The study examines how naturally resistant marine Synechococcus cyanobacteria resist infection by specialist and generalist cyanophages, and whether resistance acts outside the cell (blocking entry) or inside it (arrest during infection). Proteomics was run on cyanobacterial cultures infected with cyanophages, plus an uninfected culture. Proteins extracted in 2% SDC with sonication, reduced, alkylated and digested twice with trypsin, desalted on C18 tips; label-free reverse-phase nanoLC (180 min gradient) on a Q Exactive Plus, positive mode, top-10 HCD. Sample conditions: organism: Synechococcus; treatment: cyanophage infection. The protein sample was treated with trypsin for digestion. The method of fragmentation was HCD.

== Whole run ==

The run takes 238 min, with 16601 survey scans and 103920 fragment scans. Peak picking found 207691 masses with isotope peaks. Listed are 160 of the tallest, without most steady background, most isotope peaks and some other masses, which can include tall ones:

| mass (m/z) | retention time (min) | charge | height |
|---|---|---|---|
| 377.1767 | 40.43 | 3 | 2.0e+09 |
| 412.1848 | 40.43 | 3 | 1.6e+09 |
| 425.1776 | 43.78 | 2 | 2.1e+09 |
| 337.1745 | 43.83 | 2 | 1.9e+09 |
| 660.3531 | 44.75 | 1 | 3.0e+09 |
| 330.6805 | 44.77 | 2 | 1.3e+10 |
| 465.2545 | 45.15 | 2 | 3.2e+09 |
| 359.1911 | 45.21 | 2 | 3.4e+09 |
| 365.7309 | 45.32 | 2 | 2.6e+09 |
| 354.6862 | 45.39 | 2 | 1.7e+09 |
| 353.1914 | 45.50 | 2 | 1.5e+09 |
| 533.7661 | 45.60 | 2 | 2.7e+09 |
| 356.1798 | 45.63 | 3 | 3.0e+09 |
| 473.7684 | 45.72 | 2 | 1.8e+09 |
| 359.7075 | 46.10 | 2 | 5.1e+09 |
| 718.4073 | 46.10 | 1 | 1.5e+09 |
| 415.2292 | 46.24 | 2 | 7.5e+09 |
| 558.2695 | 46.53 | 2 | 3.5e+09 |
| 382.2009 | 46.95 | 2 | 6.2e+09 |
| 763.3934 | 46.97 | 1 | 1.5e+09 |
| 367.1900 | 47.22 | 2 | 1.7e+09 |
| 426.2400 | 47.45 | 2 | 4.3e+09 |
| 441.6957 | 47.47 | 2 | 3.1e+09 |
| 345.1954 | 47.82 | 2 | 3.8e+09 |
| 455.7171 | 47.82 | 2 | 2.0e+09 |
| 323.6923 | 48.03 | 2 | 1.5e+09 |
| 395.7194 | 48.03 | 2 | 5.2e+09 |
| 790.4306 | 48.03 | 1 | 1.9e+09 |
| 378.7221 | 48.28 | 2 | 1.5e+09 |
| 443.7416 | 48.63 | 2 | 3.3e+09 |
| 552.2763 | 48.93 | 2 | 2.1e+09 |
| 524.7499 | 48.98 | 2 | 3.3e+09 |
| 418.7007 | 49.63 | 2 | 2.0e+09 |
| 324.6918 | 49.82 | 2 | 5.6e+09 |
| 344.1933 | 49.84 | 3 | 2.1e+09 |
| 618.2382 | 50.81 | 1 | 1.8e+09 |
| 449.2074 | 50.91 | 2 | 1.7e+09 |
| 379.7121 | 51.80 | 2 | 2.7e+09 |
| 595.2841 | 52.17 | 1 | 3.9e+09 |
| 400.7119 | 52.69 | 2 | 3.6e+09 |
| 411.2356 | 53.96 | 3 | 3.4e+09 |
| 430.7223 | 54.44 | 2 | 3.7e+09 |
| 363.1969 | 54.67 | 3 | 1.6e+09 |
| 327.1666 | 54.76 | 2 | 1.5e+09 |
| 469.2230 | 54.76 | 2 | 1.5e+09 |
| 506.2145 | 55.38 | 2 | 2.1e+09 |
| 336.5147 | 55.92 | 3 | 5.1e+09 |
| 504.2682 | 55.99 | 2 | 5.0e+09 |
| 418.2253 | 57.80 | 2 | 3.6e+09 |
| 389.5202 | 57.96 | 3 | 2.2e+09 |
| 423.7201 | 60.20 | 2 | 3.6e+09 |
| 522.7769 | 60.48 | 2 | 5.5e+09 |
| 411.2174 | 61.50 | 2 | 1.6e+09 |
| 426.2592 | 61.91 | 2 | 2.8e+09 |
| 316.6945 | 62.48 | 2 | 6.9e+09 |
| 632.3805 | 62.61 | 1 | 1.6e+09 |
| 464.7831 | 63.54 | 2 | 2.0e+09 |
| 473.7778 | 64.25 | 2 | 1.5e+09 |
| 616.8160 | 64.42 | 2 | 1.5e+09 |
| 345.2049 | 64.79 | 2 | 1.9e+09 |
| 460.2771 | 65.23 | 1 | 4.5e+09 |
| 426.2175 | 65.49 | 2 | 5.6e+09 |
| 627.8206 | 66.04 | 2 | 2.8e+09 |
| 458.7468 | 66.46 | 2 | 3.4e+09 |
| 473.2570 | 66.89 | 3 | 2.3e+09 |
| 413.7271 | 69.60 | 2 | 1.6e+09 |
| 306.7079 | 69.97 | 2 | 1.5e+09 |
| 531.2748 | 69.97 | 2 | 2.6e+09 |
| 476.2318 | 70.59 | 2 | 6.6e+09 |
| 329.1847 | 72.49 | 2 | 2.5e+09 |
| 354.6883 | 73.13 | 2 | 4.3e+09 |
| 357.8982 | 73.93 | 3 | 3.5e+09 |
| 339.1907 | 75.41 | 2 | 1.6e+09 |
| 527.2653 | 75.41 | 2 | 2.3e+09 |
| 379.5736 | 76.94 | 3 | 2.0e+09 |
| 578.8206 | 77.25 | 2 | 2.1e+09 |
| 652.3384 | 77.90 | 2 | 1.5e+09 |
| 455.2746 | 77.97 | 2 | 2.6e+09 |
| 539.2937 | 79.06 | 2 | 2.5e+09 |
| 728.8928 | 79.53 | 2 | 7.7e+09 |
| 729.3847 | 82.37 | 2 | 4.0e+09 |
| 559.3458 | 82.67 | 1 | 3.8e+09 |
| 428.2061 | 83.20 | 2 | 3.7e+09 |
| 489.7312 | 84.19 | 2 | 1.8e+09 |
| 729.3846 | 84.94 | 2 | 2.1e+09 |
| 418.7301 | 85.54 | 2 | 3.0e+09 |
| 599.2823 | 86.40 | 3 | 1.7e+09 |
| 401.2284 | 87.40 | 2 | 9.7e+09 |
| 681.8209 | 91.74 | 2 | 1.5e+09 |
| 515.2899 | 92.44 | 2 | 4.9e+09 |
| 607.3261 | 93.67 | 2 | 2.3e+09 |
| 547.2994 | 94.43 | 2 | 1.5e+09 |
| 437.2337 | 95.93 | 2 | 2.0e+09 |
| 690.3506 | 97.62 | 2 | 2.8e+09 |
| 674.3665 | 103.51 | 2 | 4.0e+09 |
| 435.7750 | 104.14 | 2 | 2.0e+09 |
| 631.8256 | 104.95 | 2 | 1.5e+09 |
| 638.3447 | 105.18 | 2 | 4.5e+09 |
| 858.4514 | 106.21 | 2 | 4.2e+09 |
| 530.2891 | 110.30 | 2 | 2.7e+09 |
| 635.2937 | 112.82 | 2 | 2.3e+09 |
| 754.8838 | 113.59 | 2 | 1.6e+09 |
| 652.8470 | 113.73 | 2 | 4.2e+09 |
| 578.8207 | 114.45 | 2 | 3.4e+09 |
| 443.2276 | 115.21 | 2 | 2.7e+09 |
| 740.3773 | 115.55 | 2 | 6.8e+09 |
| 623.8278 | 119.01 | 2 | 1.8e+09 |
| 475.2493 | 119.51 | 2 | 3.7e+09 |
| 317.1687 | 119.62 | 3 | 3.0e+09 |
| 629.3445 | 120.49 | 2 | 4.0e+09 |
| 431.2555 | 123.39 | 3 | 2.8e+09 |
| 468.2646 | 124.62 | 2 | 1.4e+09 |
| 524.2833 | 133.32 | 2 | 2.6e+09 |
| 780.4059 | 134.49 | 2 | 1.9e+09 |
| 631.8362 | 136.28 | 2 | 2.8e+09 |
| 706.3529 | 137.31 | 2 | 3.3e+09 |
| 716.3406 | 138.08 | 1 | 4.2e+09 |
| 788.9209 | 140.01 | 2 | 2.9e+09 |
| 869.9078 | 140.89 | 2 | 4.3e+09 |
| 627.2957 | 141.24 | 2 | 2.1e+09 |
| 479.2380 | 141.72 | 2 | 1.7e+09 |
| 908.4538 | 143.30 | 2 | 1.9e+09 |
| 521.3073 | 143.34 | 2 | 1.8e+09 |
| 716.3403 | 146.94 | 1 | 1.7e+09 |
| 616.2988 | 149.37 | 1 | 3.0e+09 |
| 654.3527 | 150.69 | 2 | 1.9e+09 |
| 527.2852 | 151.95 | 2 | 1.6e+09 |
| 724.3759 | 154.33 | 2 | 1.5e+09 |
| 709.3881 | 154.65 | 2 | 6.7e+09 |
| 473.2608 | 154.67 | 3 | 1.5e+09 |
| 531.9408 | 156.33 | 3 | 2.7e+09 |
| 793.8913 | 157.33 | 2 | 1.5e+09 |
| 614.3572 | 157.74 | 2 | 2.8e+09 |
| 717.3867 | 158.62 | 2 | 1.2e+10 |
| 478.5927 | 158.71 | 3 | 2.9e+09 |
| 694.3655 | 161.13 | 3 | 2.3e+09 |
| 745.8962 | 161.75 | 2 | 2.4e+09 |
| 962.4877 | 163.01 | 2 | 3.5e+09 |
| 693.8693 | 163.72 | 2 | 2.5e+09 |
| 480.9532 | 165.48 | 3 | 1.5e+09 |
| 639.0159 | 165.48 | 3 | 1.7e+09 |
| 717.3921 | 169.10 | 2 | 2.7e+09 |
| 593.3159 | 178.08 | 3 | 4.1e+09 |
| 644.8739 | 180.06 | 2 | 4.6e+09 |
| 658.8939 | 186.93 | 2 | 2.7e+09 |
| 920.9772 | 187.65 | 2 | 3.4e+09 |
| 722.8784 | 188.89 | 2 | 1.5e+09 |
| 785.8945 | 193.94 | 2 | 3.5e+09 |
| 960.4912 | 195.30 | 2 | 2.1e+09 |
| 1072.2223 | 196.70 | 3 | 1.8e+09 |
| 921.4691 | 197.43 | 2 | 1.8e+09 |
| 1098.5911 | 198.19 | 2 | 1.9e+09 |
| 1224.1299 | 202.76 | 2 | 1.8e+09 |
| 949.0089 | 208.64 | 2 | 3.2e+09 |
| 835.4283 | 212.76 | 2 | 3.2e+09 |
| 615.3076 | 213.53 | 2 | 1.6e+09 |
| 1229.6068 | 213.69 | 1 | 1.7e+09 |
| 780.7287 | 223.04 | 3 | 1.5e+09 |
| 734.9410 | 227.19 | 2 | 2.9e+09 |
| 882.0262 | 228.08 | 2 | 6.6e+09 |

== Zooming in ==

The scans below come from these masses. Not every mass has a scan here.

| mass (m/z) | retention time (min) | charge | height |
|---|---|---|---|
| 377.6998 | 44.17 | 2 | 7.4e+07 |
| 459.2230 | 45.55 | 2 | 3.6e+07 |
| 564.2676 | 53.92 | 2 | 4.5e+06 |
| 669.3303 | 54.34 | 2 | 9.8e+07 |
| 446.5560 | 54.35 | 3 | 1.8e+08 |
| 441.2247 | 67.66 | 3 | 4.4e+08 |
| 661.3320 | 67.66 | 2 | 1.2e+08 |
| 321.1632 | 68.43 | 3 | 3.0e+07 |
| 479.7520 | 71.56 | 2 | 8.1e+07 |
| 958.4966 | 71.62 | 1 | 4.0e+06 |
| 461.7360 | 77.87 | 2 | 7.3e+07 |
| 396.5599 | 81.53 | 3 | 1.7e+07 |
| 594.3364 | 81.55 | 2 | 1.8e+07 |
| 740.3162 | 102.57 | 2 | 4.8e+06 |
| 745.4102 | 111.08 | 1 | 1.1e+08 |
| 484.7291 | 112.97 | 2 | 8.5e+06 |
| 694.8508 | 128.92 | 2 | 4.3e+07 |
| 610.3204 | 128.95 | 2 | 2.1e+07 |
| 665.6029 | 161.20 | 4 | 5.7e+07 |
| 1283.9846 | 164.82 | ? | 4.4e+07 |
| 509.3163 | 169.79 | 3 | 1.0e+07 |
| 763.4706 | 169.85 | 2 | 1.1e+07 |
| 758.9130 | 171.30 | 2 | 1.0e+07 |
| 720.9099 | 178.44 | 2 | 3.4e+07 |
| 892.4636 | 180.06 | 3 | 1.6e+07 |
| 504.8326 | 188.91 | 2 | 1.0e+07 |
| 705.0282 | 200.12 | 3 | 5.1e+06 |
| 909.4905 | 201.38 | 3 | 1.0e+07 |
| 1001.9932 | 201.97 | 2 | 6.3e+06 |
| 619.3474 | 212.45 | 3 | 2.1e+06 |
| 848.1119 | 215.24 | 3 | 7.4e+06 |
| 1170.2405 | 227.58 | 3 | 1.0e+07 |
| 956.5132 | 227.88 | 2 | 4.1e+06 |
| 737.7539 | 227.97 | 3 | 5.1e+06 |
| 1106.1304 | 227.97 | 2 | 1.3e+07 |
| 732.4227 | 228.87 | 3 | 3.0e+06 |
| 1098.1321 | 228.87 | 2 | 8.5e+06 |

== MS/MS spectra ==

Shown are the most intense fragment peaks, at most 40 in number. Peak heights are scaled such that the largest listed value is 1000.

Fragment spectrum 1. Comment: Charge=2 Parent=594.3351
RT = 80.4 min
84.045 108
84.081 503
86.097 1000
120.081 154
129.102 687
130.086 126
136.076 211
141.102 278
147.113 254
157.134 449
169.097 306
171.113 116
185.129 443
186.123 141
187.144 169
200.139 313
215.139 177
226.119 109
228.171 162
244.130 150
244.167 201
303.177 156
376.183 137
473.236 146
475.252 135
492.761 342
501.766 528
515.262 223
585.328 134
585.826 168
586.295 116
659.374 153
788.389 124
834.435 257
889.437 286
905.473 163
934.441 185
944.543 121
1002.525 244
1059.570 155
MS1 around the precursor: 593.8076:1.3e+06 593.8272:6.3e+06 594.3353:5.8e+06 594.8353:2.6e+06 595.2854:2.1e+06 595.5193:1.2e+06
Annotated peaks: 84.045 -> immonium E-H2O | 84.081 -> immonium K-NH3 | 86.097 -> immonium L/I | 129.102 -> y1-H2O | 130.086 -> y1-NH3 | 147.113 -> y1 | 171.113 -> b2 | 475.252 -> y4 | 585.328 -> precursor-H2O²⁺ | 585.826 -> precursor-NH3²⁺ | 659.374 -> y6
Leading candidate: LGSTIGAIAQEK
Confidence in the match: 0.90

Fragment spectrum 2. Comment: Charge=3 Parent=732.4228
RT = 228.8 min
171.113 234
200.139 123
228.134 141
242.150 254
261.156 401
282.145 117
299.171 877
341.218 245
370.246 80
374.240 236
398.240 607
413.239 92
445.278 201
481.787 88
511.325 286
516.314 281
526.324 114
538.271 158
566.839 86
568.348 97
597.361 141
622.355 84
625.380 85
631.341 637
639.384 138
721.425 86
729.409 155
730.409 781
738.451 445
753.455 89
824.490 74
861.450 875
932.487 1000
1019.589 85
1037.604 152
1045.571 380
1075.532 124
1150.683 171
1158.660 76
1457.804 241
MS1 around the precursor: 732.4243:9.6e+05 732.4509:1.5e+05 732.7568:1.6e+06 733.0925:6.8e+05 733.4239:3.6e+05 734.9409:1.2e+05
Annotated peaks: 171.113 -> b2 | 200.139 -> internal-QV-CO | 228.134 -> internal-QV | 242.150 -> internal-IQ | 261.156 -> y3 | 282.145 -> b3-NH3 | 299.171 -> b3 | 341.218 -> internal-IQV | 370.246 -> a4 | 374.240 -> y4 | 398.240 -> b4 | 413.239 -> internal-PTTL | 445.278 -> y5 | 511.325 -> b5 | 516.314 -> y6 | 526.324 -> internal-PTTLL | 597.361 -> internal-PTTLLA | 622.355 -> b6-NH3 | 631.341 -> y7 | 639.384 -> b6 | 721.425 -> b7-NH3 | 729.409 -> y15²⁺ | 730.409 -> y8 | 738.451 -> b7 | 861.450 -> y9 | 932.487 -> y10 | 1019.589 -> b10-H2O | 1037.604 -> b10 | 1045.571 -> y11 | 1150.683 -> b11 | 1158.660 -> y12 | 1457.804 -> y15
Leading candidate: GIQVIQVPTTLLAMVDAAIGGK
Confidence in the match: 0.99

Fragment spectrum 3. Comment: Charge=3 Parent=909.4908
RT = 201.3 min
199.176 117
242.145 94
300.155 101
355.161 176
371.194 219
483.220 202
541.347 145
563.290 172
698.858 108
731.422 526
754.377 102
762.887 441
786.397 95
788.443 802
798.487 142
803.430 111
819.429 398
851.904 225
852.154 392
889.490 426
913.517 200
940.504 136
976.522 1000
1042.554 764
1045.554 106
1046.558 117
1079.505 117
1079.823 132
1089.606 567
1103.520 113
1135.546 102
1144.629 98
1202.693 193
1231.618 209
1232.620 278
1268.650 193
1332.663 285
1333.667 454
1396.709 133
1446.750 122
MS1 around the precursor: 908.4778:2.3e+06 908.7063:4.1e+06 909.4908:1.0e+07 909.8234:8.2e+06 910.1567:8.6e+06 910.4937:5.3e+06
Annotated peaks: 355.161 -> internal-PEQ | 483.220 -> internal-PEQQ | 541.347 -> b5 | 698.858 -> b13²⁺ | 731.422 -> y7 | 754.377 -> b14-NH3²⁺ | 762.887 -> b14²⁺ | 788.443 -> y8 | 798.487 -> b8 | 819.429 -> b15²⁺ | 889.490 -> y9 | 913.517 -> b9 | 976.522 -> y10 | 1042.554 -> b10 | 1089.606 -> y11 | 1202.693 -> y12 | 1268.650 -> b12 | 1396.709 -> b13
Leading candidate: RITGISGLDEPEQQLLSTGPAAAVFR
Confidence in the match: 0.90

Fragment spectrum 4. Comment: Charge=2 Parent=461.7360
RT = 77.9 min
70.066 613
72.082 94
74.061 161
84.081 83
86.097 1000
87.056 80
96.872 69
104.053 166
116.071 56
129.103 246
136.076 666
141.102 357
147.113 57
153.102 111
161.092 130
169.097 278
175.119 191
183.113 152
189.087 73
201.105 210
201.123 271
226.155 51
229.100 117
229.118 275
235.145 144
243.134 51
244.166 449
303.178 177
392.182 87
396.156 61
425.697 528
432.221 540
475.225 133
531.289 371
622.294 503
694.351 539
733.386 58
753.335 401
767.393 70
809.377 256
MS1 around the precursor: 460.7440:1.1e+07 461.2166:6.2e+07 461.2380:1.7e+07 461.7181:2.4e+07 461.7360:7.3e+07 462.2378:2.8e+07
Annotated peaks: 72.082 -> immonium V | 86.097 -> immonium L/I | 136.076 -> immonium Y | 175.119 -> y1 | 201.123 -> a2 | 229.118 -> b2 | 303.178 -> y3 | 392.182 -> b3 | 432.221 -> y4 | 531.289 -> y5 | 694.351 -> y6 | 809.377 -> y7
Leading candidate: LDYVEAGR
Confidence in the match: 0.99

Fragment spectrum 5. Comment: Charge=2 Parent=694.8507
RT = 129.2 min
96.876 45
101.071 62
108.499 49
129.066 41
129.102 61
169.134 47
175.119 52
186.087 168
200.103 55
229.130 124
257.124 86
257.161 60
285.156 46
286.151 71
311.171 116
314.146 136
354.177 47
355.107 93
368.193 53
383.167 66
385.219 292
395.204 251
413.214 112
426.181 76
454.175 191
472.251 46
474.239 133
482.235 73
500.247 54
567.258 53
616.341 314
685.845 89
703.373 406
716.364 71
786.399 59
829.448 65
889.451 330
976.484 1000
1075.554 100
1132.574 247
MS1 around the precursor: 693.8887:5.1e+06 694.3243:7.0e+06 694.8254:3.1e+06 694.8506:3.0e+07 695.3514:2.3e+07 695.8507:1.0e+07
Annotated peaks: 101.071 -> a2 | 129.066 -> b2 | 175.119 -> y1 | 186.087 -> b3 | 200.103 -> internal-AGA | 229.130 -> a4 | 257.124 -> b4 | 285.156 -> internal-GAGV | 286.151 -> a5 | 314.146 -> b5 | 385.219 -> a6 | 395.204 -> b6-H2O | 413.214 -> b6 | 472.251 -> a7 | 482.235 -> b7-H2O | 500.247 -> b7 | 616.341 -> y6 | 685.845 -> precursor-H2O²⁺ | 703.373 -> y7 | 889.451 -> y8 | 976.484 -> y9 | 1075.554 -> y10 | 1132.574 -> y11
Leading candidate: GAGAGVSWSPSSGLR
Confidence in the match: 0.99

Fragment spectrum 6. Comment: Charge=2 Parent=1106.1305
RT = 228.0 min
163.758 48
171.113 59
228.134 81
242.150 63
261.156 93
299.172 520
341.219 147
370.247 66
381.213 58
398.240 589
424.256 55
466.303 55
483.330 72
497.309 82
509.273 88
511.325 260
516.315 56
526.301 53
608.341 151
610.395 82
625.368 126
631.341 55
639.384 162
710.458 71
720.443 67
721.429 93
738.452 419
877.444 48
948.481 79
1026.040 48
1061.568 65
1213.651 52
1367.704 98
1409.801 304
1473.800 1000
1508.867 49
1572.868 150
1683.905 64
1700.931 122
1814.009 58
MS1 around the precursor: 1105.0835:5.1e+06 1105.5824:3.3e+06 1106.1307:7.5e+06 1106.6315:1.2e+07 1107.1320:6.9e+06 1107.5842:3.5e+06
Relative to scan 2, this peptide measures about 16.00 Da heavier. Recurring here: scan 2's b3, b4, b5, b6, b7, y3, y6 and y7. Moved by the same mass: that scan's y9 to 877.444, y10 to 948.481, y11 to 1061.568, y15 to 1473.800.
Annotated peaks: 171.113 -> b2 | 228.134 -> internal-QV | 242.150 -> internal-IQ | 261.156 -> y3 | 299.172 -> b3 | 341.219 -> internal-IQV | 370.247 -> a4 | 381.213 -> b4-NH3 | 398.240 -> b4 | 483.330 -> a5 | 511.325 -> b5 | 516.315 -> y6 | 631.341 -> y7 | 639.384 -> b6 | 710.458 -> a7 | 720.443 -> b7-H2O | 721.429 -> b7-NH3 | 738.452 -> b7 | 877.444 -> y9 | 948.481 -> y10 | 1061.568 -> y11 | 1409.801 -> y15-CH4SO | 1473.800 -> y15 | 1508.867 -> y16-CH4SO | 1572.868 -> y16 | 1683.905 -> y17-NH3 | 1700.931 -> y17 | 1814.009 -> y18
Leading candidate: GIQVIQVPTTLLAM(ox)VDAAIGGK
Confidence in the match: 0.99

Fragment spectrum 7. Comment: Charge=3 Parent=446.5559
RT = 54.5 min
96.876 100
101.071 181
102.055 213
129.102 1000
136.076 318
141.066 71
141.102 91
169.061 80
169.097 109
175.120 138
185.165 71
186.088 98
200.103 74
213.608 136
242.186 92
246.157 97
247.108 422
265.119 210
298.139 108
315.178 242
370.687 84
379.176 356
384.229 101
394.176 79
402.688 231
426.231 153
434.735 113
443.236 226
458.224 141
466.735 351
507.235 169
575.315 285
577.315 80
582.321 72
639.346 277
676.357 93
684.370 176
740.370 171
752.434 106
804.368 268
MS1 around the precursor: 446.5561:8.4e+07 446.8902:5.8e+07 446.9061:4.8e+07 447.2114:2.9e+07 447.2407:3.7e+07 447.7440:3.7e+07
Annotated peaks: 101.071 -> immonium Q | 102.055 -> a1 | 136.076 -> immonium Y | 175.120 -> y1 | 265.119 -> a2 | 298.139 -> internal-PAE | 315.178 -> y3-CH4SO | 370.687 -> y7-CH4SO²⁺ | 379.176 -> y3 | 394.176 -> y7-NH3²⁺ | 402.688 -> y7²⁺ | 434.735 -> y8-CH4SO²⁺ | 443.236 -> y4-CH4SO | 458.224 -> y8-NH3²⁺ | 466.735 -> y8²⁺ | 507.235 -> y4 | 684.370 -> b6-H2O | 740.370 -> y7-CH4SO | 804.368 -> y7
Leading candidate: EYIKPAEQGM(ox)R
Confidence in the match: 0.99

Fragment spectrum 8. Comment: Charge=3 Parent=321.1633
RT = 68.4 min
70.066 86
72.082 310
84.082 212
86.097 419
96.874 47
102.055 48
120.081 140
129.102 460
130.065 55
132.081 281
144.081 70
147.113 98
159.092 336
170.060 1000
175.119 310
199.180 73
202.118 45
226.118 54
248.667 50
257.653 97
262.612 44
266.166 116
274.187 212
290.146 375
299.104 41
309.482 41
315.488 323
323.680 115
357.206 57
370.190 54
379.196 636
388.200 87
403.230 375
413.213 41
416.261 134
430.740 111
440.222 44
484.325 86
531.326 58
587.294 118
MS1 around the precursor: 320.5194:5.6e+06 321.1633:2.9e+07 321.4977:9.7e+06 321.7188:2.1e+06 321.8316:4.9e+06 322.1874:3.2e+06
Annotated peaks: 84.082 -> immonium K-NH3 | 86.097 -> immonium L/I | 102.055 -> immonium E | 159.092 -> immonium W | 175.119 -> y1 | 202.118 -> y3²⁺ | 257.653 -> y4-NH3²⁺ | 266.166 -> y4²⁺ | 290.146 -> y2 | 315.488 -> precursor-NH3³⁺ | 323.680 -> y5²⁺ | 379.196 -> y6-H2O²⁺ | 388.200 -> y6²⁺ | 403.230 -> y3 | 531.326 -> y4
Leading candidate: WEDKLDR
Confidence in the match: 0.99

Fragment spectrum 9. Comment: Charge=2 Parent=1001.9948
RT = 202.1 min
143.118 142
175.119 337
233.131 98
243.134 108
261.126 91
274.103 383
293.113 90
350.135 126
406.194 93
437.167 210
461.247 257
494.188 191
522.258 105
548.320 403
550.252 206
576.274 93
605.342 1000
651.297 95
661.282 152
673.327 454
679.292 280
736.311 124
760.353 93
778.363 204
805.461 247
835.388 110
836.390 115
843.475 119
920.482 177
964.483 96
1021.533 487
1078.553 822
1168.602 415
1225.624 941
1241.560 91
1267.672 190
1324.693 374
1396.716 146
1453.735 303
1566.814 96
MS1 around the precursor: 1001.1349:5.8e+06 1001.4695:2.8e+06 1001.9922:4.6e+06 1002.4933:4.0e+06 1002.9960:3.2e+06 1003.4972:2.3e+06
Annotated peaks: -
Leading candidate: unknown

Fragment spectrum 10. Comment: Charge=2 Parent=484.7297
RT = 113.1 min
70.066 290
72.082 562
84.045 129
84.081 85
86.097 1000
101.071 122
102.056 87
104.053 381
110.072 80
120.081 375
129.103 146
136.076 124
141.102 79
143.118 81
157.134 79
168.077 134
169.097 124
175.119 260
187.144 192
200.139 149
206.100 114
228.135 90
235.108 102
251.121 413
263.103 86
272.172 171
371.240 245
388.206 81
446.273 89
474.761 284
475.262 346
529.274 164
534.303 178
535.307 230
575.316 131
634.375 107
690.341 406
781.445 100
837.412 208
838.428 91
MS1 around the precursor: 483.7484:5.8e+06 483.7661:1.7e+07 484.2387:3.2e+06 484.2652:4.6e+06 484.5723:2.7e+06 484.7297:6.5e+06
Annotated peaks: 84.045 -> immonium E-H2O | 86.097 -> immonium L/I | 102.056 -> immonium E | 104.053 -> immonium M | 120.081 -> immonium F | 175.119 -> y1 | 235.108 -> internal-FD-CO | 251.121 -> a2 | 263.103 -> internal-FD | 446.273 -> y4 | 575.316 -> y5 | 690.341 -> y6 | 837.412 -> y7
Leading candidate: MFDELSAR
Confidence in the match: 0.99

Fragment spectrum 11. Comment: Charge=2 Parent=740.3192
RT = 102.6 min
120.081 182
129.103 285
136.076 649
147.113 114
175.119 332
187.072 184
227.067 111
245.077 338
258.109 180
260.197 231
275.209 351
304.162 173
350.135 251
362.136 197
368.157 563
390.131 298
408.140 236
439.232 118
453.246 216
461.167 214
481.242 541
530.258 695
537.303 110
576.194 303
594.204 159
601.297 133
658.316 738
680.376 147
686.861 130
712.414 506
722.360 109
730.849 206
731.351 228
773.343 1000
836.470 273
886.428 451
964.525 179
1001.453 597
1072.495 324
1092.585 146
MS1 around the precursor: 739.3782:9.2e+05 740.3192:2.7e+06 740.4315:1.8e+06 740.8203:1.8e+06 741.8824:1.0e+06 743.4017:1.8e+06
Annotated peaks: 136.076 -> immonium Y | 175.119 -> y1 | 187.072 -> internal-AD | 227.067 -> b2-H2O | 245.077 -> b2 | 304.162 -> y2 | 350.135 -> internal-DYA | 390.131 -> b3-H2O | 408.140 -> b3 | 461.167 -> b4-H2O | 530.258 -> y4 | 576.194 -> b5-H2O | 594.204 -> b5 | 601.297 -> y5 | 658.316 -> y6 | 773.343 -> y7 | 886.428 -> y8 | 1001.453 -> y9 | 1072.495 -> y10
Leading candidate: Q(deam)DYADIDGAPEER
Confidence in the match: 0.99

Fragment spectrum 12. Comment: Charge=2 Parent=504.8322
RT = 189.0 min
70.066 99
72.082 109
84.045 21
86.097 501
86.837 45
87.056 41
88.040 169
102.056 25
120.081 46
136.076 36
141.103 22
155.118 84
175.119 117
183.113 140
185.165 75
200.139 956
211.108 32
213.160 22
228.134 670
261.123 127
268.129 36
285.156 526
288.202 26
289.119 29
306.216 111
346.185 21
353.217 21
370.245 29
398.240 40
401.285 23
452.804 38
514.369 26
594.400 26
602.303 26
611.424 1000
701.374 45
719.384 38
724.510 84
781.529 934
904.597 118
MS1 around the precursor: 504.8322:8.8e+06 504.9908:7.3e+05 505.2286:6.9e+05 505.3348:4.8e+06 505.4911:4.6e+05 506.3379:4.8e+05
Annotated peaks: 70.066 -> immonium P | 86.097 -> immonium L/I | 87.056 -> a1 | 175.119 -> y1 | 200.139 -> a2 | 211.108 -> b2-NH3 | 228.134 -> b2 | 268.129 -> b3-NH3 | 285.156 -> b3 | 288.202 -> y2 | 306.216 -> y5²⁺ | 370.245 -> a4 | 398.240 -> b4 | 401.285 -> y3 | 514.369 -> y4 | 594.400 -> y5-NH3 | 611.424 -> y5 | 724.510 -> y6 | 781.529 -> y7
Leading candidate: NLGLPLLIR
Confidence in the match: 0.98

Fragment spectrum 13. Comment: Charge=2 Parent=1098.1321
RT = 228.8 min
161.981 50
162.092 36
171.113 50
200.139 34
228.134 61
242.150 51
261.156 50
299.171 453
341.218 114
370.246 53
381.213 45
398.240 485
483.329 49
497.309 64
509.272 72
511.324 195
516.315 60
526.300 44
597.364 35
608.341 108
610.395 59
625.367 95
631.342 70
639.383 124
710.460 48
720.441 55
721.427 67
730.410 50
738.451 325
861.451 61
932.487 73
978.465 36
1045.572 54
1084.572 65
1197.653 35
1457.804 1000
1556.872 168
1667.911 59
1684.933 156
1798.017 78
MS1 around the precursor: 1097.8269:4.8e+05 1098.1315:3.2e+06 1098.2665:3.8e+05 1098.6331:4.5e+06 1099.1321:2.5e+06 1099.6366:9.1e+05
Same neutral mass as scan 2, at another charge and at about the same time. The peaks in common include that scan's y3, y6, y7, y8, y9, y10, y11 and y15.
Annotated peaks: 171.113 -> b2 | 200.139 -> internal-QV-CO | 228.134 -> internal-QV | 242.150 -> internal-IQ | 261.156 -> y3 | 299.171 -> b3 | 341.218 -> internal-IQV | 370.246 -> a4 | 381.213 -> b4-NH3 | 398.240 -> b4 | 483.329 -> a5 | 511.324 -> b5 | 516.315 -> y6 | 597.364 -> internal-PTTLLA | 631.342 -> y7 | 639.383 -> b6 | 710.460 -> a7 | 720.441 -> b7-H2O | 721.427 -> b7-NH3 | 730.410 -> y8 | 738.451 -> b7 | 861.451 -> y9 | 932.487 -> y10 | 1045.572 -> y11 | 1457.804 -> y15 | 1556.872 -> y16 | 1667.911 -> y17-NH3 | 1684.933 -> y17 | 1798.017 -> y18
Leading candidate: GIQVIQVPTTLLAMVDAAIGGK
Confidence in the match: 0.99

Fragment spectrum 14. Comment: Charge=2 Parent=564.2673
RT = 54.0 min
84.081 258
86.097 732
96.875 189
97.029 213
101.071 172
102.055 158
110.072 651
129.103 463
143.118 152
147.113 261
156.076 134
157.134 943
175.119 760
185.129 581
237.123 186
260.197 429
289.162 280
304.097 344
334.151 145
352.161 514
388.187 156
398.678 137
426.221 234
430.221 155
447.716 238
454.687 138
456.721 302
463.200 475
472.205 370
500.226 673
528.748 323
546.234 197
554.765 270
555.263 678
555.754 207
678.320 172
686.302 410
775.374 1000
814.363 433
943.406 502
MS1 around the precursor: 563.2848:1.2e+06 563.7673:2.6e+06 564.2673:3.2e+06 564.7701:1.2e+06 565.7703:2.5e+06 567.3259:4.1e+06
Annotated peaks: 86.097 -> immonium L/I | 101.071 -> immonium Q | 102.055 -> immonium E | 110.072 -> immonium H | 157.134 -> a2 | 175.119 -> y1 | 185.129 -> b2 | 289.162 -> y2 | 398.678 -> y6-H2O²⁺ | 426.221 -> y3 | 463.200 -> y7-H2O²⁺ | 472.205 -> y7²⁺ | 528.748 -> y8²⁺ | 555.263 -> y4 | 555.754 -> precursor-NH3²⁺ | 686.302 -> y5 | 814.363 -> y6 | 943.406 -> y7
Leading candidate: ALEQMEHNR
Confidence in the match: 0.99

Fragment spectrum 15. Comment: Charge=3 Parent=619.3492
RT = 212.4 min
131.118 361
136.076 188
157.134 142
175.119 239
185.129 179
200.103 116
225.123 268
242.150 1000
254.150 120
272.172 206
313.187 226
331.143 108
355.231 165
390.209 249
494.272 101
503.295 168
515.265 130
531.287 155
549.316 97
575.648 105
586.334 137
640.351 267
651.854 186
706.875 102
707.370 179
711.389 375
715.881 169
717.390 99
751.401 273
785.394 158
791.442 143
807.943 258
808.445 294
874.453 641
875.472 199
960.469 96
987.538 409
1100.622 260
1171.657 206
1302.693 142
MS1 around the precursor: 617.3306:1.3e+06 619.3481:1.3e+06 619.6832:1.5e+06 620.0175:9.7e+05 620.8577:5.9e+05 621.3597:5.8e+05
Annotated peaks: 136.076 -> immonium Y | 157.134 -> internal-LA-CO | 175.119 -> y1 | 185.129 -> internal-LA | 200.103 -> internal-AQ | 225.123 -> b2-NH3 | 242.150 -> b2 | 313.187 -> internal-QLA | 331.143 -> internal-AQM | 355.231 -> b3 | 390.209 -> y4 | 494.272 -> y9²⁺ | 503.295 -> y5 | 586.334 -> y11²⁺ | 640.351 -> y6 | 651.854 -> y12²⁺ | 706.875 -> y13-H2O²⁺ | 707.370 -> y13-NH3²⁺ | 711.389 -> y7 | 715.881 -> y13²⁺ | 751.401 -> y14²⁺ | 807.943 -> y15²⁺ | 808.445 -> y15²⁺ isotope | 874.453 -> y8 | 987.538 -> y9 | 1100.622 -> y10 | 1171.657 -> y11 | 1302.693 -> y12
Leading candidate: LQLAQMALLYAHLGASR
Confidence in the match: 0.99

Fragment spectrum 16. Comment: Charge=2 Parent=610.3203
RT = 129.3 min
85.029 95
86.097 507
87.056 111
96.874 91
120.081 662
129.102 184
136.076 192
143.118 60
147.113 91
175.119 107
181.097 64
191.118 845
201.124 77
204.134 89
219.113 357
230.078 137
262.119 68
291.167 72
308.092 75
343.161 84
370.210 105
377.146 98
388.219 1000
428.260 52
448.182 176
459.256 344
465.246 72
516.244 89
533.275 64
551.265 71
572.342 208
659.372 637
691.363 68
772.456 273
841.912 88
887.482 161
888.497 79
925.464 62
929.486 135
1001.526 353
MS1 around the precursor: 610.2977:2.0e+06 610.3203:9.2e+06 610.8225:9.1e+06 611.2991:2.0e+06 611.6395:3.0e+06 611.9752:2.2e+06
Annotated peaks: 86.097 -> immonium L/I | 87.056 -> immonium N | 120.081 -> immonium F | 129.102 -> y1-H2O | 147.113 -> y1 | 191.118 -> a2 | 201.124 -> internal-LS | 204.134 -> y2 | 219.113 -> b2 | 230.078 -> internal-ND | 262.119 -> internal-FN | 291.167 -> y3 | 343.161 -> internal-NDL | 370.210 -> y4-H2O | 377.146 -> internal-FND | 388.219 -> y4 | 448.182 -> b4 | 459.256 -> y5 | 572.342 -> y6 | 659.372 -> y7 | 772.456 -> y8 | 887.482 -> y9 | 1001.526 -> y10
Leading candidate: AFNDLSLAPSGK
Confidence in the match: 0.99

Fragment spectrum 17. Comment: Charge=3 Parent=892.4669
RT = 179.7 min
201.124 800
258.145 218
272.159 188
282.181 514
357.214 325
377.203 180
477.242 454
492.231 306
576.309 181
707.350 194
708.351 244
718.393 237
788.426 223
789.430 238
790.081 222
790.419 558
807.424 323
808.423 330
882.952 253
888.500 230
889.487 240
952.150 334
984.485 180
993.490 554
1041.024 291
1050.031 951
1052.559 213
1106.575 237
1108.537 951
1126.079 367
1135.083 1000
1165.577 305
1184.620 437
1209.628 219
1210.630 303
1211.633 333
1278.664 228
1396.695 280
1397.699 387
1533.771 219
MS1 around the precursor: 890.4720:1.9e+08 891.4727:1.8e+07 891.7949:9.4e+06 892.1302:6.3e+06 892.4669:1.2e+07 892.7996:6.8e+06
Annotated peaks: -
Leading candidate: no confident match

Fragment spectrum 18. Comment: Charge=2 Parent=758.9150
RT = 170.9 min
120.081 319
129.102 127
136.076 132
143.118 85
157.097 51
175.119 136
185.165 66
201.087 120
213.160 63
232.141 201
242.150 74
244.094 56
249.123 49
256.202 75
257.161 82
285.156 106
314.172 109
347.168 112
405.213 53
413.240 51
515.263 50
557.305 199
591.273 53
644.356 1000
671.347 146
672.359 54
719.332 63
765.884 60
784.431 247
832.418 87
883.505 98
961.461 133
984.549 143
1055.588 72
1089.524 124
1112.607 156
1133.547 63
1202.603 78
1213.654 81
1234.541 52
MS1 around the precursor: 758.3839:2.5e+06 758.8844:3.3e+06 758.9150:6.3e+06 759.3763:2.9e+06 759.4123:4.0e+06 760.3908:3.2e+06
Annotated peaks: 120.081 -> immonium F | 129.102 -> a2 | 157.097 -> b2 | 175.119 -> y1 | 185.165 -> internal-VL-CO | 213.160 -> internal-VL | 232.141 -> y2 | 249.123 -> internal-FT | 347.168 -> y3 | 405.213 -> b4 | 515.263 -> b6-H2O | 557.305 -> y5 | 671.347 -> y6 | 784.431 -> y7 | 883.505 -> y8 | 984.549 -> y9 | 1055.588 -> y10 | 1112.607 -> y11 | 1213.654 -> y12
Leading candidate: GVFTGATVLNPLN(deam)GR
Confidence in the match: 0.99

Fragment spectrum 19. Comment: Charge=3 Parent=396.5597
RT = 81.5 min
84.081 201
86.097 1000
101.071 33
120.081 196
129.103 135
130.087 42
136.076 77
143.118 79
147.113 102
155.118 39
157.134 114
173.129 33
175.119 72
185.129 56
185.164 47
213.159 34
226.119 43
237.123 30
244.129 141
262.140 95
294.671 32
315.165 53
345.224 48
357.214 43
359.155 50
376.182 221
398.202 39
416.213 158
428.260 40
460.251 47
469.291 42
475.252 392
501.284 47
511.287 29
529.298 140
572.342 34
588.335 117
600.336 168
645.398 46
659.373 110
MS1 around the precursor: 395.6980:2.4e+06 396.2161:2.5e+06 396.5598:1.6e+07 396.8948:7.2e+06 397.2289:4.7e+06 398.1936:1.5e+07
The same neutral mass as scan 1, at another charge. Shared peaks include scan 1's y1, y4 and y6.
Annotated peaks: 84.081 -> immonium K-NH3 | 86.097 -> immonium L/I | 101.071 -> immonium Q | 129.103 -> y1-H2O | 130.087 -> y1-NH3 | 143.118 -> a2 | 147.113 -> y1 | 157.134 -> internal-AI-CO | 185.129 -> internal-AI | 294.671 -> y5²⁺ | 475.252 -> y4 | 511.287 -> b6-H2O | 529.298 -> b6 | 572.342 -> a7 | 588.335 -> y5 | 600.336 -> b7 | 659.373 -> y6
Leading candidate: LGSTIGAIAQEK
Confidence in the match: 0.85
Not ruled out: LGSTGIAIAQEK (confidence 0.05)
Two adjacent residues could be the other way round.

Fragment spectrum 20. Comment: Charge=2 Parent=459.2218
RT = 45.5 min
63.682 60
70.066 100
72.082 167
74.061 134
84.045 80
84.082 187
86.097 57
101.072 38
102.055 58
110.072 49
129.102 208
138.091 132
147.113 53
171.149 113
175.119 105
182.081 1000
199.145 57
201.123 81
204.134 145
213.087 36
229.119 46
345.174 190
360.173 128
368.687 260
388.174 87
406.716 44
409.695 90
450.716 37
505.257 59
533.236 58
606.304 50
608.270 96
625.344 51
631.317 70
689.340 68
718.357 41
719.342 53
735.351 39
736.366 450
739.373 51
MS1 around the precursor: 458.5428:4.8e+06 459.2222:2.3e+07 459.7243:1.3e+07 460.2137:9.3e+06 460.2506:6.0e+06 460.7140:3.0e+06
Annotated peaks: -
Leading candidate: no reliable match

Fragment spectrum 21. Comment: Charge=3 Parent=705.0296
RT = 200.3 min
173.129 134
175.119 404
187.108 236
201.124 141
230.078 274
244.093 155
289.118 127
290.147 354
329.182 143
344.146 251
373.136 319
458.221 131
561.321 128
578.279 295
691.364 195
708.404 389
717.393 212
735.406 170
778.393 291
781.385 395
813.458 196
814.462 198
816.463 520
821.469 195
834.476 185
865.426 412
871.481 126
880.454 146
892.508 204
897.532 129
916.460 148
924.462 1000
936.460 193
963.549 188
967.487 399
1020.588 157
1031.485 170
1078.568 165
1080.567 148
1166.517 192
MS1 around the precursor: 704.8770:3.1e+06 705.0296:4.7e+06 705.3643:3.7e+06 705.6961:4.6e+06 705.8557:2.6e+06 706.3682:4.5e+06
Annotated peaks: 175.119 -> y1 | 187.108 -> a2 | 708.404 -> y6 | 717.393 -> y12²⁺ | 871.481 -> y7
Leading candidate: DVAM(ox)VFQSYALYPHLSVR at M+1
Confidence in the match: 0.45

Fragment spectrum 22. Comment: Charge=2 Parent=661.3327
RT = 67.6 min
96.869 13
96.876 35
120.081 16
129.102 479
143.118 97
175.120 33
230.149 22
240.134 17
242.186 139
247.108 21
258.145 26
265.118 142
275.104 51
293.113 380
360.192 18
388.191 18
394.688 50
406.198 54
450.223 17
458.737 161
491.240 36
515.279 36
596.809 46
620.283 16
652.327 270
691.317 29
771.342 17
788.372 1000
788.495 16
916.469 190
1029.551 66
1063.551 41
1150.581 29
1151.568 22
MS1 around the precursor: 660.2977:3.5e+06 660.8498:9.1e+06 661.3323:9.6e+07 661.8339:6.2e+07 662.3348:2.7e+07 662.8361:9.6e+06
Compared with scan 7, the neutral mass is about 16.00 Da lighter. Shared peaks include that scan's y1. Moved by the same mass, divided by the ion's charge: that scan's y4 to 491.240, y7 to 788.372, y7²⁺ to 394.688, y8²⁺ to 458.737.
Annotated peaks: 175.120 -> y1 | 242.186 -> internal-IK | 265.118 -> a2 | 275.104 -> b2-H2O | 293.113 -> b2 | 388.191 -> b3-H2O | 394.688 -> y7²⁺ | 406.198 -> b3 | 450.223 -> y8-NH3²⁺ | 458.737 -> y8²⁺ | 491.240 -> y4 | 515.279 -> y9²⁺ | 596.809 -> y10²⁺ | 620.283 -> y5 | 652.327 -> precursor-H2O²⁺ | 691.317 -> y6 | 771.342 -> y7-NH3 | 788.372 -> y7 | 916.469 -> y8 | 1029.551 -> y9
Leading candidate: EYIKPAEQGMR
Confidence in the match: 0.99

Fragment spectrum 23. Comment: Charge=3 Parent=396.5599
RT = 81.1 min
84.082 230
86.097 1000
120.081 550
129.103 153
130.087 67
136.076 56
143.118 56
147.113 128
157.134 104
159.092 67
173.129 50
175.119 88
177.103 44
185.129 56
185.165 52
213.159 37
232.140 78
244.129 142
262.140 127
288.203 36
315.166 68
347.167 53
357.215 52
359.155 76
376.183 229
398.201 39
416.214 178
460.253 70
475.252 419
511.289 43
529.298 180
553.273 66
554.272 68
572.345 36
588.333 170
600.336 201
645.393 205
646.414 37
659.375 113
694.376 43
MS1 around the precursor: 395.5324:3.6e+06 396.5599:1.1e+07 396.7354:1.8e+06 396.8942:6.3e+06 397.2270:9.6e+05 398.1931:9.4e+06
Same precursor as scan 19 and at about the same time. Shared peaks include that scan's b6, b7, y1, y4, y5 and y6.
Annotated peaks: 84.082 -> immonium K-NH3 | 86.097 -> immonium L/I | 129.103 -> y1-H2O | 130.087 -> y1-NH3 | 143.118 -> a2 | 147.113 -> y1 | 157.134 -> internal-AI-CO | 185.129 -> internal-AI | 475.252 -> y4 | 511.289 -> b6-H2O | 529.298 -> b6 | 572.345 -> a7 | 588.333 -> y5 | 600.336 -> b7 | 659.375 -> y6
Leading candidate: LGSTIGAIAQEK
Confidence in the match: 0.80
Not ruled out: LGSTGIAIAQEK (confidence 0.10)
Two adjacent residues could be the other way round.

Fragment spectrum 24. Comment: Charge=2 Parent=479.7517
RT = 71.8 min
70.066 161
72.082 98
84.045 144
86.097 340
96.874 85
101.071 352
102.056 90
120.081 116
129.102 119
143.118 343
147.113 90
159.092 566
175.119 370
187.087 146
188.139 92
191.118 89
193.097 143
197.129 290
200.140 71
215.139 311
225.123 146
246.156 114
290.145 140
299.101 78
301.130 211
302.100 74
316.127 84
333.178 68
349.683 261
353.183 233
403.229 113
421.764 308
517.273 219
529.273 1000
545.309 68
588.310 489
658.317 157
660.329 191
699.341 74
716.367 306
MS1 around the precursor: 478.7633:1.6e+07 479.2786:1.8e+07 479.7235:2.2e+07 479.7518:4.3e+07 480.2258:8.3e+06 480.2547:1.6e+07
Annotated peaks: 84.045 -> immonium E-H2O | 86.097 -> immonium L/I | 101.071 -> immonium Q | 102.056 -> a1 | 175.119 -> y1 | 215.139 -> a2 | 225.123 -> b2-H2O | 290.145 -> y2 | 349.683 -> y6-H2O²⁺ | 353.183 -> b3-H2O | 403.229 -> y3 | 517.273 -> y4 | 588.310 -> y5 | 699.341 -> y6-NH3 | 716.367 -> y6
Leading candidate: ELQANLDR
Confidence in the match: 0.99

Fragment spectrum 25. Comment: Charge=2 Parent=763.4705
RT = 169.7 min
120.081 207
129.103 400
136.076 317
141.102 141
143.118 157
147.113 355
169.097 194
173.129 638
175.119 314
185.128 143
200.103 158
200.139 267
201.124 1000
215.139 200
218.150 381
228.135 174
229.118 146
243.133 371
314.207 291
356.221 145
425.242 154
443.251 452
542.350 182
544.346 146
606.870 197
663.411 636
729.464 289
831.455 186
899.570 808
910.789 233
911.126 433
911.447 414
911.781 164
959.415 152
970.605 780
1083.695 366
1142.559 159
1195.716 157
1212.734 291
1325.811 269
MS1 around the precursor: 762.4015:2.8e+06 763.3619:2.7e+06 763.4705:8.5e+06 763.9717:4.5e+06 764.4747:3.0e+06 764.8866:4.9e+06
Annotated peaks: 129.103 -> y1-H2O | 147.113 -> y1 | 173.129 -> a2 | 185.128 -> internal-LA | 200.139 -> y2-H2O | 201.124 -> b2 | 215.139 -> internal-LE-CO | 218.150 -> y2 | 243.133 -> internal-LE | 314.207 -> b3 | 356.221 -> internal-LEL | 425.242 -> b4-H2O | 443.251 -> b4 | 542.350 -> y10²⁺ | 544.346 -> y5 | 606.870 -> y11²⁺ | 663.411 -> y12²⁺ | 729.464 -> y6 | 899.570 -> y8 | 970.605 -> y9 | 1083.695 -> y10 | 1195.716 -> b11 | 1212.734 -> y11 | 1325.811 -> y12
Leading candidate: TVLELAGIK(cam)NVLAK
Confidence in the match: 0.90

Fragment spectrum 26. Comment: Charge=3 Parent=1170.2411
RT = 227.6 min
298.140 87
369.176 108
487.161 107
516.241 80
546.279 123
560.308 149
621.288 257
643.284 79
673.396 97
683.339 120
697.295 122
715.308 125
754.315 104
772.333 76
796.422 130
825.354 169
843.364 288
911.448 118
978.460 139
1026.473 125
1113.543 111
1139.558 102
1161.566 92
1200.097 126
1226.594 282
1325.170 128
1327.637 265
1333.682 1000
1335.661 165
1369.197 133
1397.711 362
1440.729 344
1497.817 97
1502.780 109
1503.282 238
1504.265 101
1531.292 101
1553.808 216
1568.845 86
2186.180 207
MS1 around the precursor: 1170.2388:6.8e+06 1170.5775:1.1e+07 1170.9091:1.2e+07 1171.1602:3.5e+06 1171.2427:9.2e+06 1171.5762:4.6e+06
Annotated peaks: 487.161 -> b5-H2O | 546.279 -> y4 | 683.339 -> y5 | 697.295 -> b7-H2O | 715.308 -> b7 | 754.315 -> b8-H2O | 772.333 -> b8 | 796.422 -> y6 | 825.354 -> b9-H2O | 843.364 -> b9 | 911.448 -> y7 | 1026.473 -> y8 | 1139.558 -> y9 | 1200.097 -> y21²⁺ | 1226.594 -> y10 | 1325.170 -> y24-NH3²⁺ | 1327.637 -> y11 | 1333.682 -> y24²⁺ | 1369.197 -> y25²⁺ | 1397.711 -> y26²⁺ | 1440.729 -> y12 | 1502.780 -> y28²⁺ | 1503.282 -> y28²⁺ isotope | 1531.292 -> y29²⁺ | 1553.808 -> y13
Leading candidate: EASC(cam)GPIGAPAVTSDLSENVILTSLDDLHNWAR
Confidence in the match: 0.99

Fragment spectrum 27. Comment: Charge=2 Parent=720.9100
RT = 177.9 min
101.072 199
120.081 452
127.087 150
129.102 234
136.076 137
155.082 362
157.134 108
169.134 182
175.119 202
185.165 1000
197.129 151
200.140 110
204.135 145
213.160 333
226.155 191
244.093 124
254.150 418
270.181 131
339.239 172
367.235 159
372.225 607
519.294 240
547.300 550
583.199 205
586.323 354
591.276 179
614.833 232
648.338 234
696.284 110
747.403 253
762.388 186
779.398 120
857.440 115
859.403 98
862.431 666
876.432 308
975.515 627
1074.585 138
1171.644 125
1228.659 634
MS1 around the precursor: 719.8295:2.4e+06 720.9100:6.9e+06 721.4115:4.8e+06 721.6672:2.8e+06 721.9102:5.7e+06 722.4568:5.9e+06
Annotated peaks: 120.081 -> immonium F | 127.087 -> internal-GP-CO | 129.102 -> y1-H2O | 155.082 -> internal-GP | 169.134 -> internal-PV-CO | 185.165 -> a2 | 197.129 -> internal-PV | 204.135 -> y2 | 213.160 -> b2 | 254.150 -> internal-GPV | 270.181 -> b3 | 339.239 -> a4 | 367.235 -> b4 | 372.225 -> y4 | 519.294 -> y5 | 586.323 -> y11²⁺ | 614.833 -> y12²⁺ | 648.338 -> y6 | 747.403 -> y7 | 862.431 -> y8 | 975.515 -> y9 | 1074.585 -> y10 | 1171.644 -> y11 | 1228.659 -> y12
Leading candidate: VIGPVLDVEFPAGK
Confidence in the match: 0.99

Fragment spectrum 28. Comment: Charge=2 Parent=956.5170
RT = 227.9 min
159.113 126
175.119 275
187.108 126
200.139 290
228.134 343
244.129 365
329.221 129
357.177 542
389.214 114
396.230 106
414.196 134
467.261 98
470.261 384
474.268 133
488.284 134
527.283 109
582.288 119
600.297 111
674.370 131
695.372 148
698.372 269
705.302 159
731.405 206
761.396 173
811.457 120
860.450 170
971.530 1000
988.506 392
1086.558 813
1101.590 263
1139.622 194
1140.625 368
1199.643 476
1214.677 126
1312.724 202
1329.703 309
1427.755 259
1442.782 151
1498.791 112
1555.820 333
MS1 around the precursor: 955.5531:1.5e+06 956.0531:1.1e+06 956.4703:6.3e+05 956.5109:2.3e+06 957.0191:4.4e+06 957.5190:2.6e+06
Annotated peaks: 159.113 -> a2 | 175.119 -> y1 | 187.108 -> b2 | 228.134 -> internal-GLG | 244.129 -> b3 | 357.177 -> internal-LGAD | 389.214 -> y3 | 467.261 -> b6-H2O | 488.284 -> y4 | 582.288 -> b7-H2O | 600.297 -> b7 | 695.372 -> b8-H2O | 761.396 -> y6 | 971.530 -> y8 | 1086.558 -> y9 | 1199.643 -> y10 | 1312.724 -> y11 | 1427.755 -> y12 | 1498.791 -> y13 | 1555.820 -> y14
Leading candidate: SVGLGADLIDPISWVVDR
Confidence in the match: 0.99

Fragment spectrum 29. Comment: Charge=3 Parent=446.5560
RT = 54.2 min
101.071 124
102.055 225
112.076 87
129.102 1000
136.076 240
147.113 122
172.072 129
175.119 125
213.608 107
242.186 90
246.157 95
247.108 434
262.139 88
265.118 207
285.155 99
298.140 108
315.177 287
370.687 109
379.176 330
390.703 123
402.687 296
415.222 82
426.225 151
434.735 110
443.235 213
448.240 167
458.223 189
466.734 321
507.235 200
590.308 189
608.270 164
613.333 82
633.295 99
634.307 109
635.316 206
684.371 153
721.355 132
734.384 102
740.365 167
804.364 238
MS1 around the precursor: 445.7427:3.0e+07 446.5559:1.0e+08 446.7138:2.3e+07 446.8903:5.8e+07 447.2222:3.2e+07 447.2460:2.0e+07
Same precursor as scan 7 and at about the same time. The peaks in common include that scan's y1, y3, y4, y7, y7²⁺ and y8²⁺.
Annotated peaks: 101.071 -> immonium Q | 102.055 -> a1 | 136.076 -> immonium Y | 175.119 -> y1 | 265.118 -> a2 | 298.140 -> internal-PAE | 315.177 -> y3-CH4SO | 370.687 -> y7-CH4SO²⁺ | 379.176 -> y3 | 402.687 -> y7²⁺ | 434.735 -> y8-CH4SO²⁺ | 443.235 -> y4-CH4SO | 458.223 -> y8-NH3²⁺ | 466.734 -> y8²⁺ | 507.235 -> y4 | 613.333 -> b5-H2O | 684.371 -> b6-H2O | 740.365 -> y7-CH4SO | 804.364 -> y7
Leading candidate: EYIKPAEQGM(ox)R
Confidence in the match: 0.99

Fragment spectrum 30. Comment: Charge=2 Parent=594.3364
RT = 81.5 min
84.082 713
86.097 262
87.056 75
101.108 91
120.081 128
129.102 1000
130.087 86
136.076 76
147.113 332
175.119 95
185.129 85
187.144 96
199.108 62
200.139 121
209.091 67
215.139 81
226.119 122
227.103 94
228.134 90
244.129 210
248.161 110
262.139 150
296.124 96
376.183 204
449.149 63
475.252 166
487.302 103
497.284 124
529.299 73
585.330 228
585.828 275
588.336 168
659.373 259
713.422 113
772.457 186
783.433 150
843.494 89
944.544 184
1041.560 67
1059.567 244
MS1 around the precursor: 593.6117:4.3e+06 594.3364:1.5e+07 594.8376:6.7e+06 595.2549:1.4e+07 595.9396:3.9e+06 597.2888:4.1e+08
The same neutral mass as scan 19, at another charge and at about the same time. Recurring here: scan 19's b6, y1, y4, y5 and y6.
Annotated peaks: 84.082 -> immonium K-NH3 | 86.097 -> immonium L/I | 101.108 -> immonium K | 129.102 -> y1-H2O | 130.087 -> y1-NH3 | 147.113 -> y1 | 475.252 -> y4 | 529.299 -> b6 | 585.330 -> precursor-H2O²⁺ | 585.828 -> precursor-NH3²⁺ | 588.336 -> y5 | 659.373 -> y6 | 713.422 -> b8 | 1041.560 -> b11
Leading candidate: LGSTIGAIAQEK
Confidence in the match: 0.85
Not ruled out: LGSTGIAIAQEK (confidence 0.05)
Two adjacent residues could be the other way round.

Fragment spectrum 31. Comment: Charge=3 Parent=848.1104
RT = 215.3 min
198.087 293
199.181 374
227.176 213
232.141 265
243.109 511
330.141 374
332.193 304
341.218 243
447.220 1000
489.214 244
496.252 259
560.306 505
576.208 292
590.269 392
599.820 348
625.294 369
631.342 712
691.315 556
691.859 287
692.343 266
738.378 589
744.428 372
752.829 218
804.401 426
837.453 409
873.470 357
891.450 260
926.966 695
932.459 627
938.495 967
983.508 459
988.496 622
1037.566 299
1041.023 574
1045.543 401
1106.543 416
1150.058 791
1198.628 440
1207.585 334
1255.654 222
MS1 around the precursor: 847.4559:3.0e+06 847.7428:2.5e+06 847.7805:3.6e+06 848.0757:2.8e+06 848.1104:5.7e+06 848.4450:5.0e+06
Annotated peaks: 232.141 -> y2 | 330.141 -> y3-NH3 | 489.214 -> b6 | 590.269 -> y5 | 599.820 -> y11-NH3²⁺ | 691.315 -> y6 | 804.401 -> y7 | 932.459 -> y8 | 1045.543 -> y9 | 1198.628 -> y11-NH3
Leading candidate: AAM(ox)GAAPLKEN(deam)LAAGLIQLTGWDGR at M+1
Confidence in the match: 0.85

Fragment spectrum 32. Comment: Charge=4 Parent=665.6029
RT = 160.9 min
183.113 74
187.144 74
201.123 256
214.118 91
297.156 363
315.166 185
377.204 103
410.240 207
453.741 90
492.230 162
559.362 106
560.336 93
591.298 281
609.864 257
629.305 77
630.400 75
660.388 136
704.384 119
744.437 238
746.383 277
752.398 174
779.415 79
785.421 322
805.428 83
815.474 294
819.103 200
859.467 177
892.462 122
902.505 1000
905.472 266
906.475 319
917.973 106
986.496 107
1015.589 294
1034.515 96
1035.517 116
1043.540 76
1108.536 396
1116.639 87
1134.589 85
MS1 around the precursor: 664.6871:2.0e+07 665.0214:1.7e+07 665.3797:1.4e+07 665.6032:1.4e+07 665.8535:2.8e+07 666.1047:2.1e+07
Annotated peaks: -
Leading candidate: no reliable match

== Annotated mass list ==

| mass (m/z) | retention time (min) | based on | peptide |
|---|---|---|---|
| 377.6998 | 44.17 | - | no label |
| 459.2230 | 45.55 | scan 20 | no label |
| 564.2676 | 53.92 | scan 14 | ALEQMEHNR |
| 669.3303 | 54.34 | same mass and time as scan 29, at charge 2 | EYIKPAEQGM(ox)R |
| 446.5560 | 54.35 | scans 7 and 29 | EYIKPAEQGM(ox)R |
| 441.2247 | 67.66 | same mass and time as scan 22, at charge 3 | EYIKPAEQGMR |
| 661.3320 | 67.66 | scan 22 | EYIKPAEQGMR |
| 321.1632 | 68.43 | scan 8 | WEDKLDR |
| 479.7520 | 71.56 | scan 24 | ELQANLDR |
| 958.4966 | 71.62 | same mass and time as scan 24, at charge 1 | ELQANLDR |
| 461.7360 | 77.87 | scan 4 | LDYVEAGR |
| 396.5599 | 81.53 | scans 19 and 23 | LGSTIGAIAQEK |
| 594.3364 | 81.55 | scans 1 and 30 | LGSTIGAIAQEK |
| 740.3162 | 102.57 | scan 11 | Q(deam)DYADIDGAPEER |
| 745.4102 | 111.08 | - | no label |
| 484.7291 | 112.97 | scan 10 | MFDELSAR |
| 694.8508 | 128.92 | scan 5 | GAGAGVSWSPSSGLR |
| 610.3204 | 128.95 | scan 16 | AFNDLSLAPSGK |
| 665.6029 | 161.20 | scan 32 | no label |
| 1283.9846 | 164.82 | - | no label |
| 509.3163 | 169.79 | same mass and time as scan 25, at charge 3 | TVLELAGIK(cam)NVLAK |
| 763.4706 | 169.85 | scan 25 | TVLELAGIK(cam)NVLAK |
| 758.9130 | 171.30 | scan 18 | GVFTGATVLNPLN(deam)GR |
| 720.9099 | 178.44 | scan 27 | VIGPVLDVEFPAGK |
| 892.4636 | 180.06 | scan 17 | no label |
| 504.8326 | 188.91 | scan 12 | NLGLPLLIR |
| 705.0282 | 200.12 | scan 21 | DVAM(ox)VFQSYALYPHLSVR at M+1 (only a guess) |
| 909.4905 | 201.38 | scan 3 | RITGISGLDEPEQQLLSTGPAAAVFR |
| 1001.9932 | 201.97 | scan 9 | no label |
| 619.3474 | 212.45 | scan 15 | LQLAQMALLYAHLGASR |
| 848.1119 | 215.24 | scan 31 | AAM(ox)GAAPLKEN(deam)LAAGLIQLTGWDGR at M+1 |
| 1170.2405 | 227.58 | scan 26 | EASC(cam)GPIGAPAVTSDLSENVILTSLDDLHNWAR |
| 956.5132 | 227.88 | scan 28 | SVGLGADLIDPISWVVDR |
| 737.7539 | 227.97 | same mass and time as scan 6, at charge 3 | GIQVIQVPTTLLAM(ox)VDAAIGGK |
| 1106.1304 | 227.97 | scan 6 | GIQVIQVPTTLLAM(ox)VDAAIGGK |
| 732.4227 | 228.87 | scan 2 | GIQVIQVPTTLLAMVDAAIGGK |
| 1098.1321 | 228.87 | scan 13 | GIQVIQVPTTLLAMVDAAIGGK |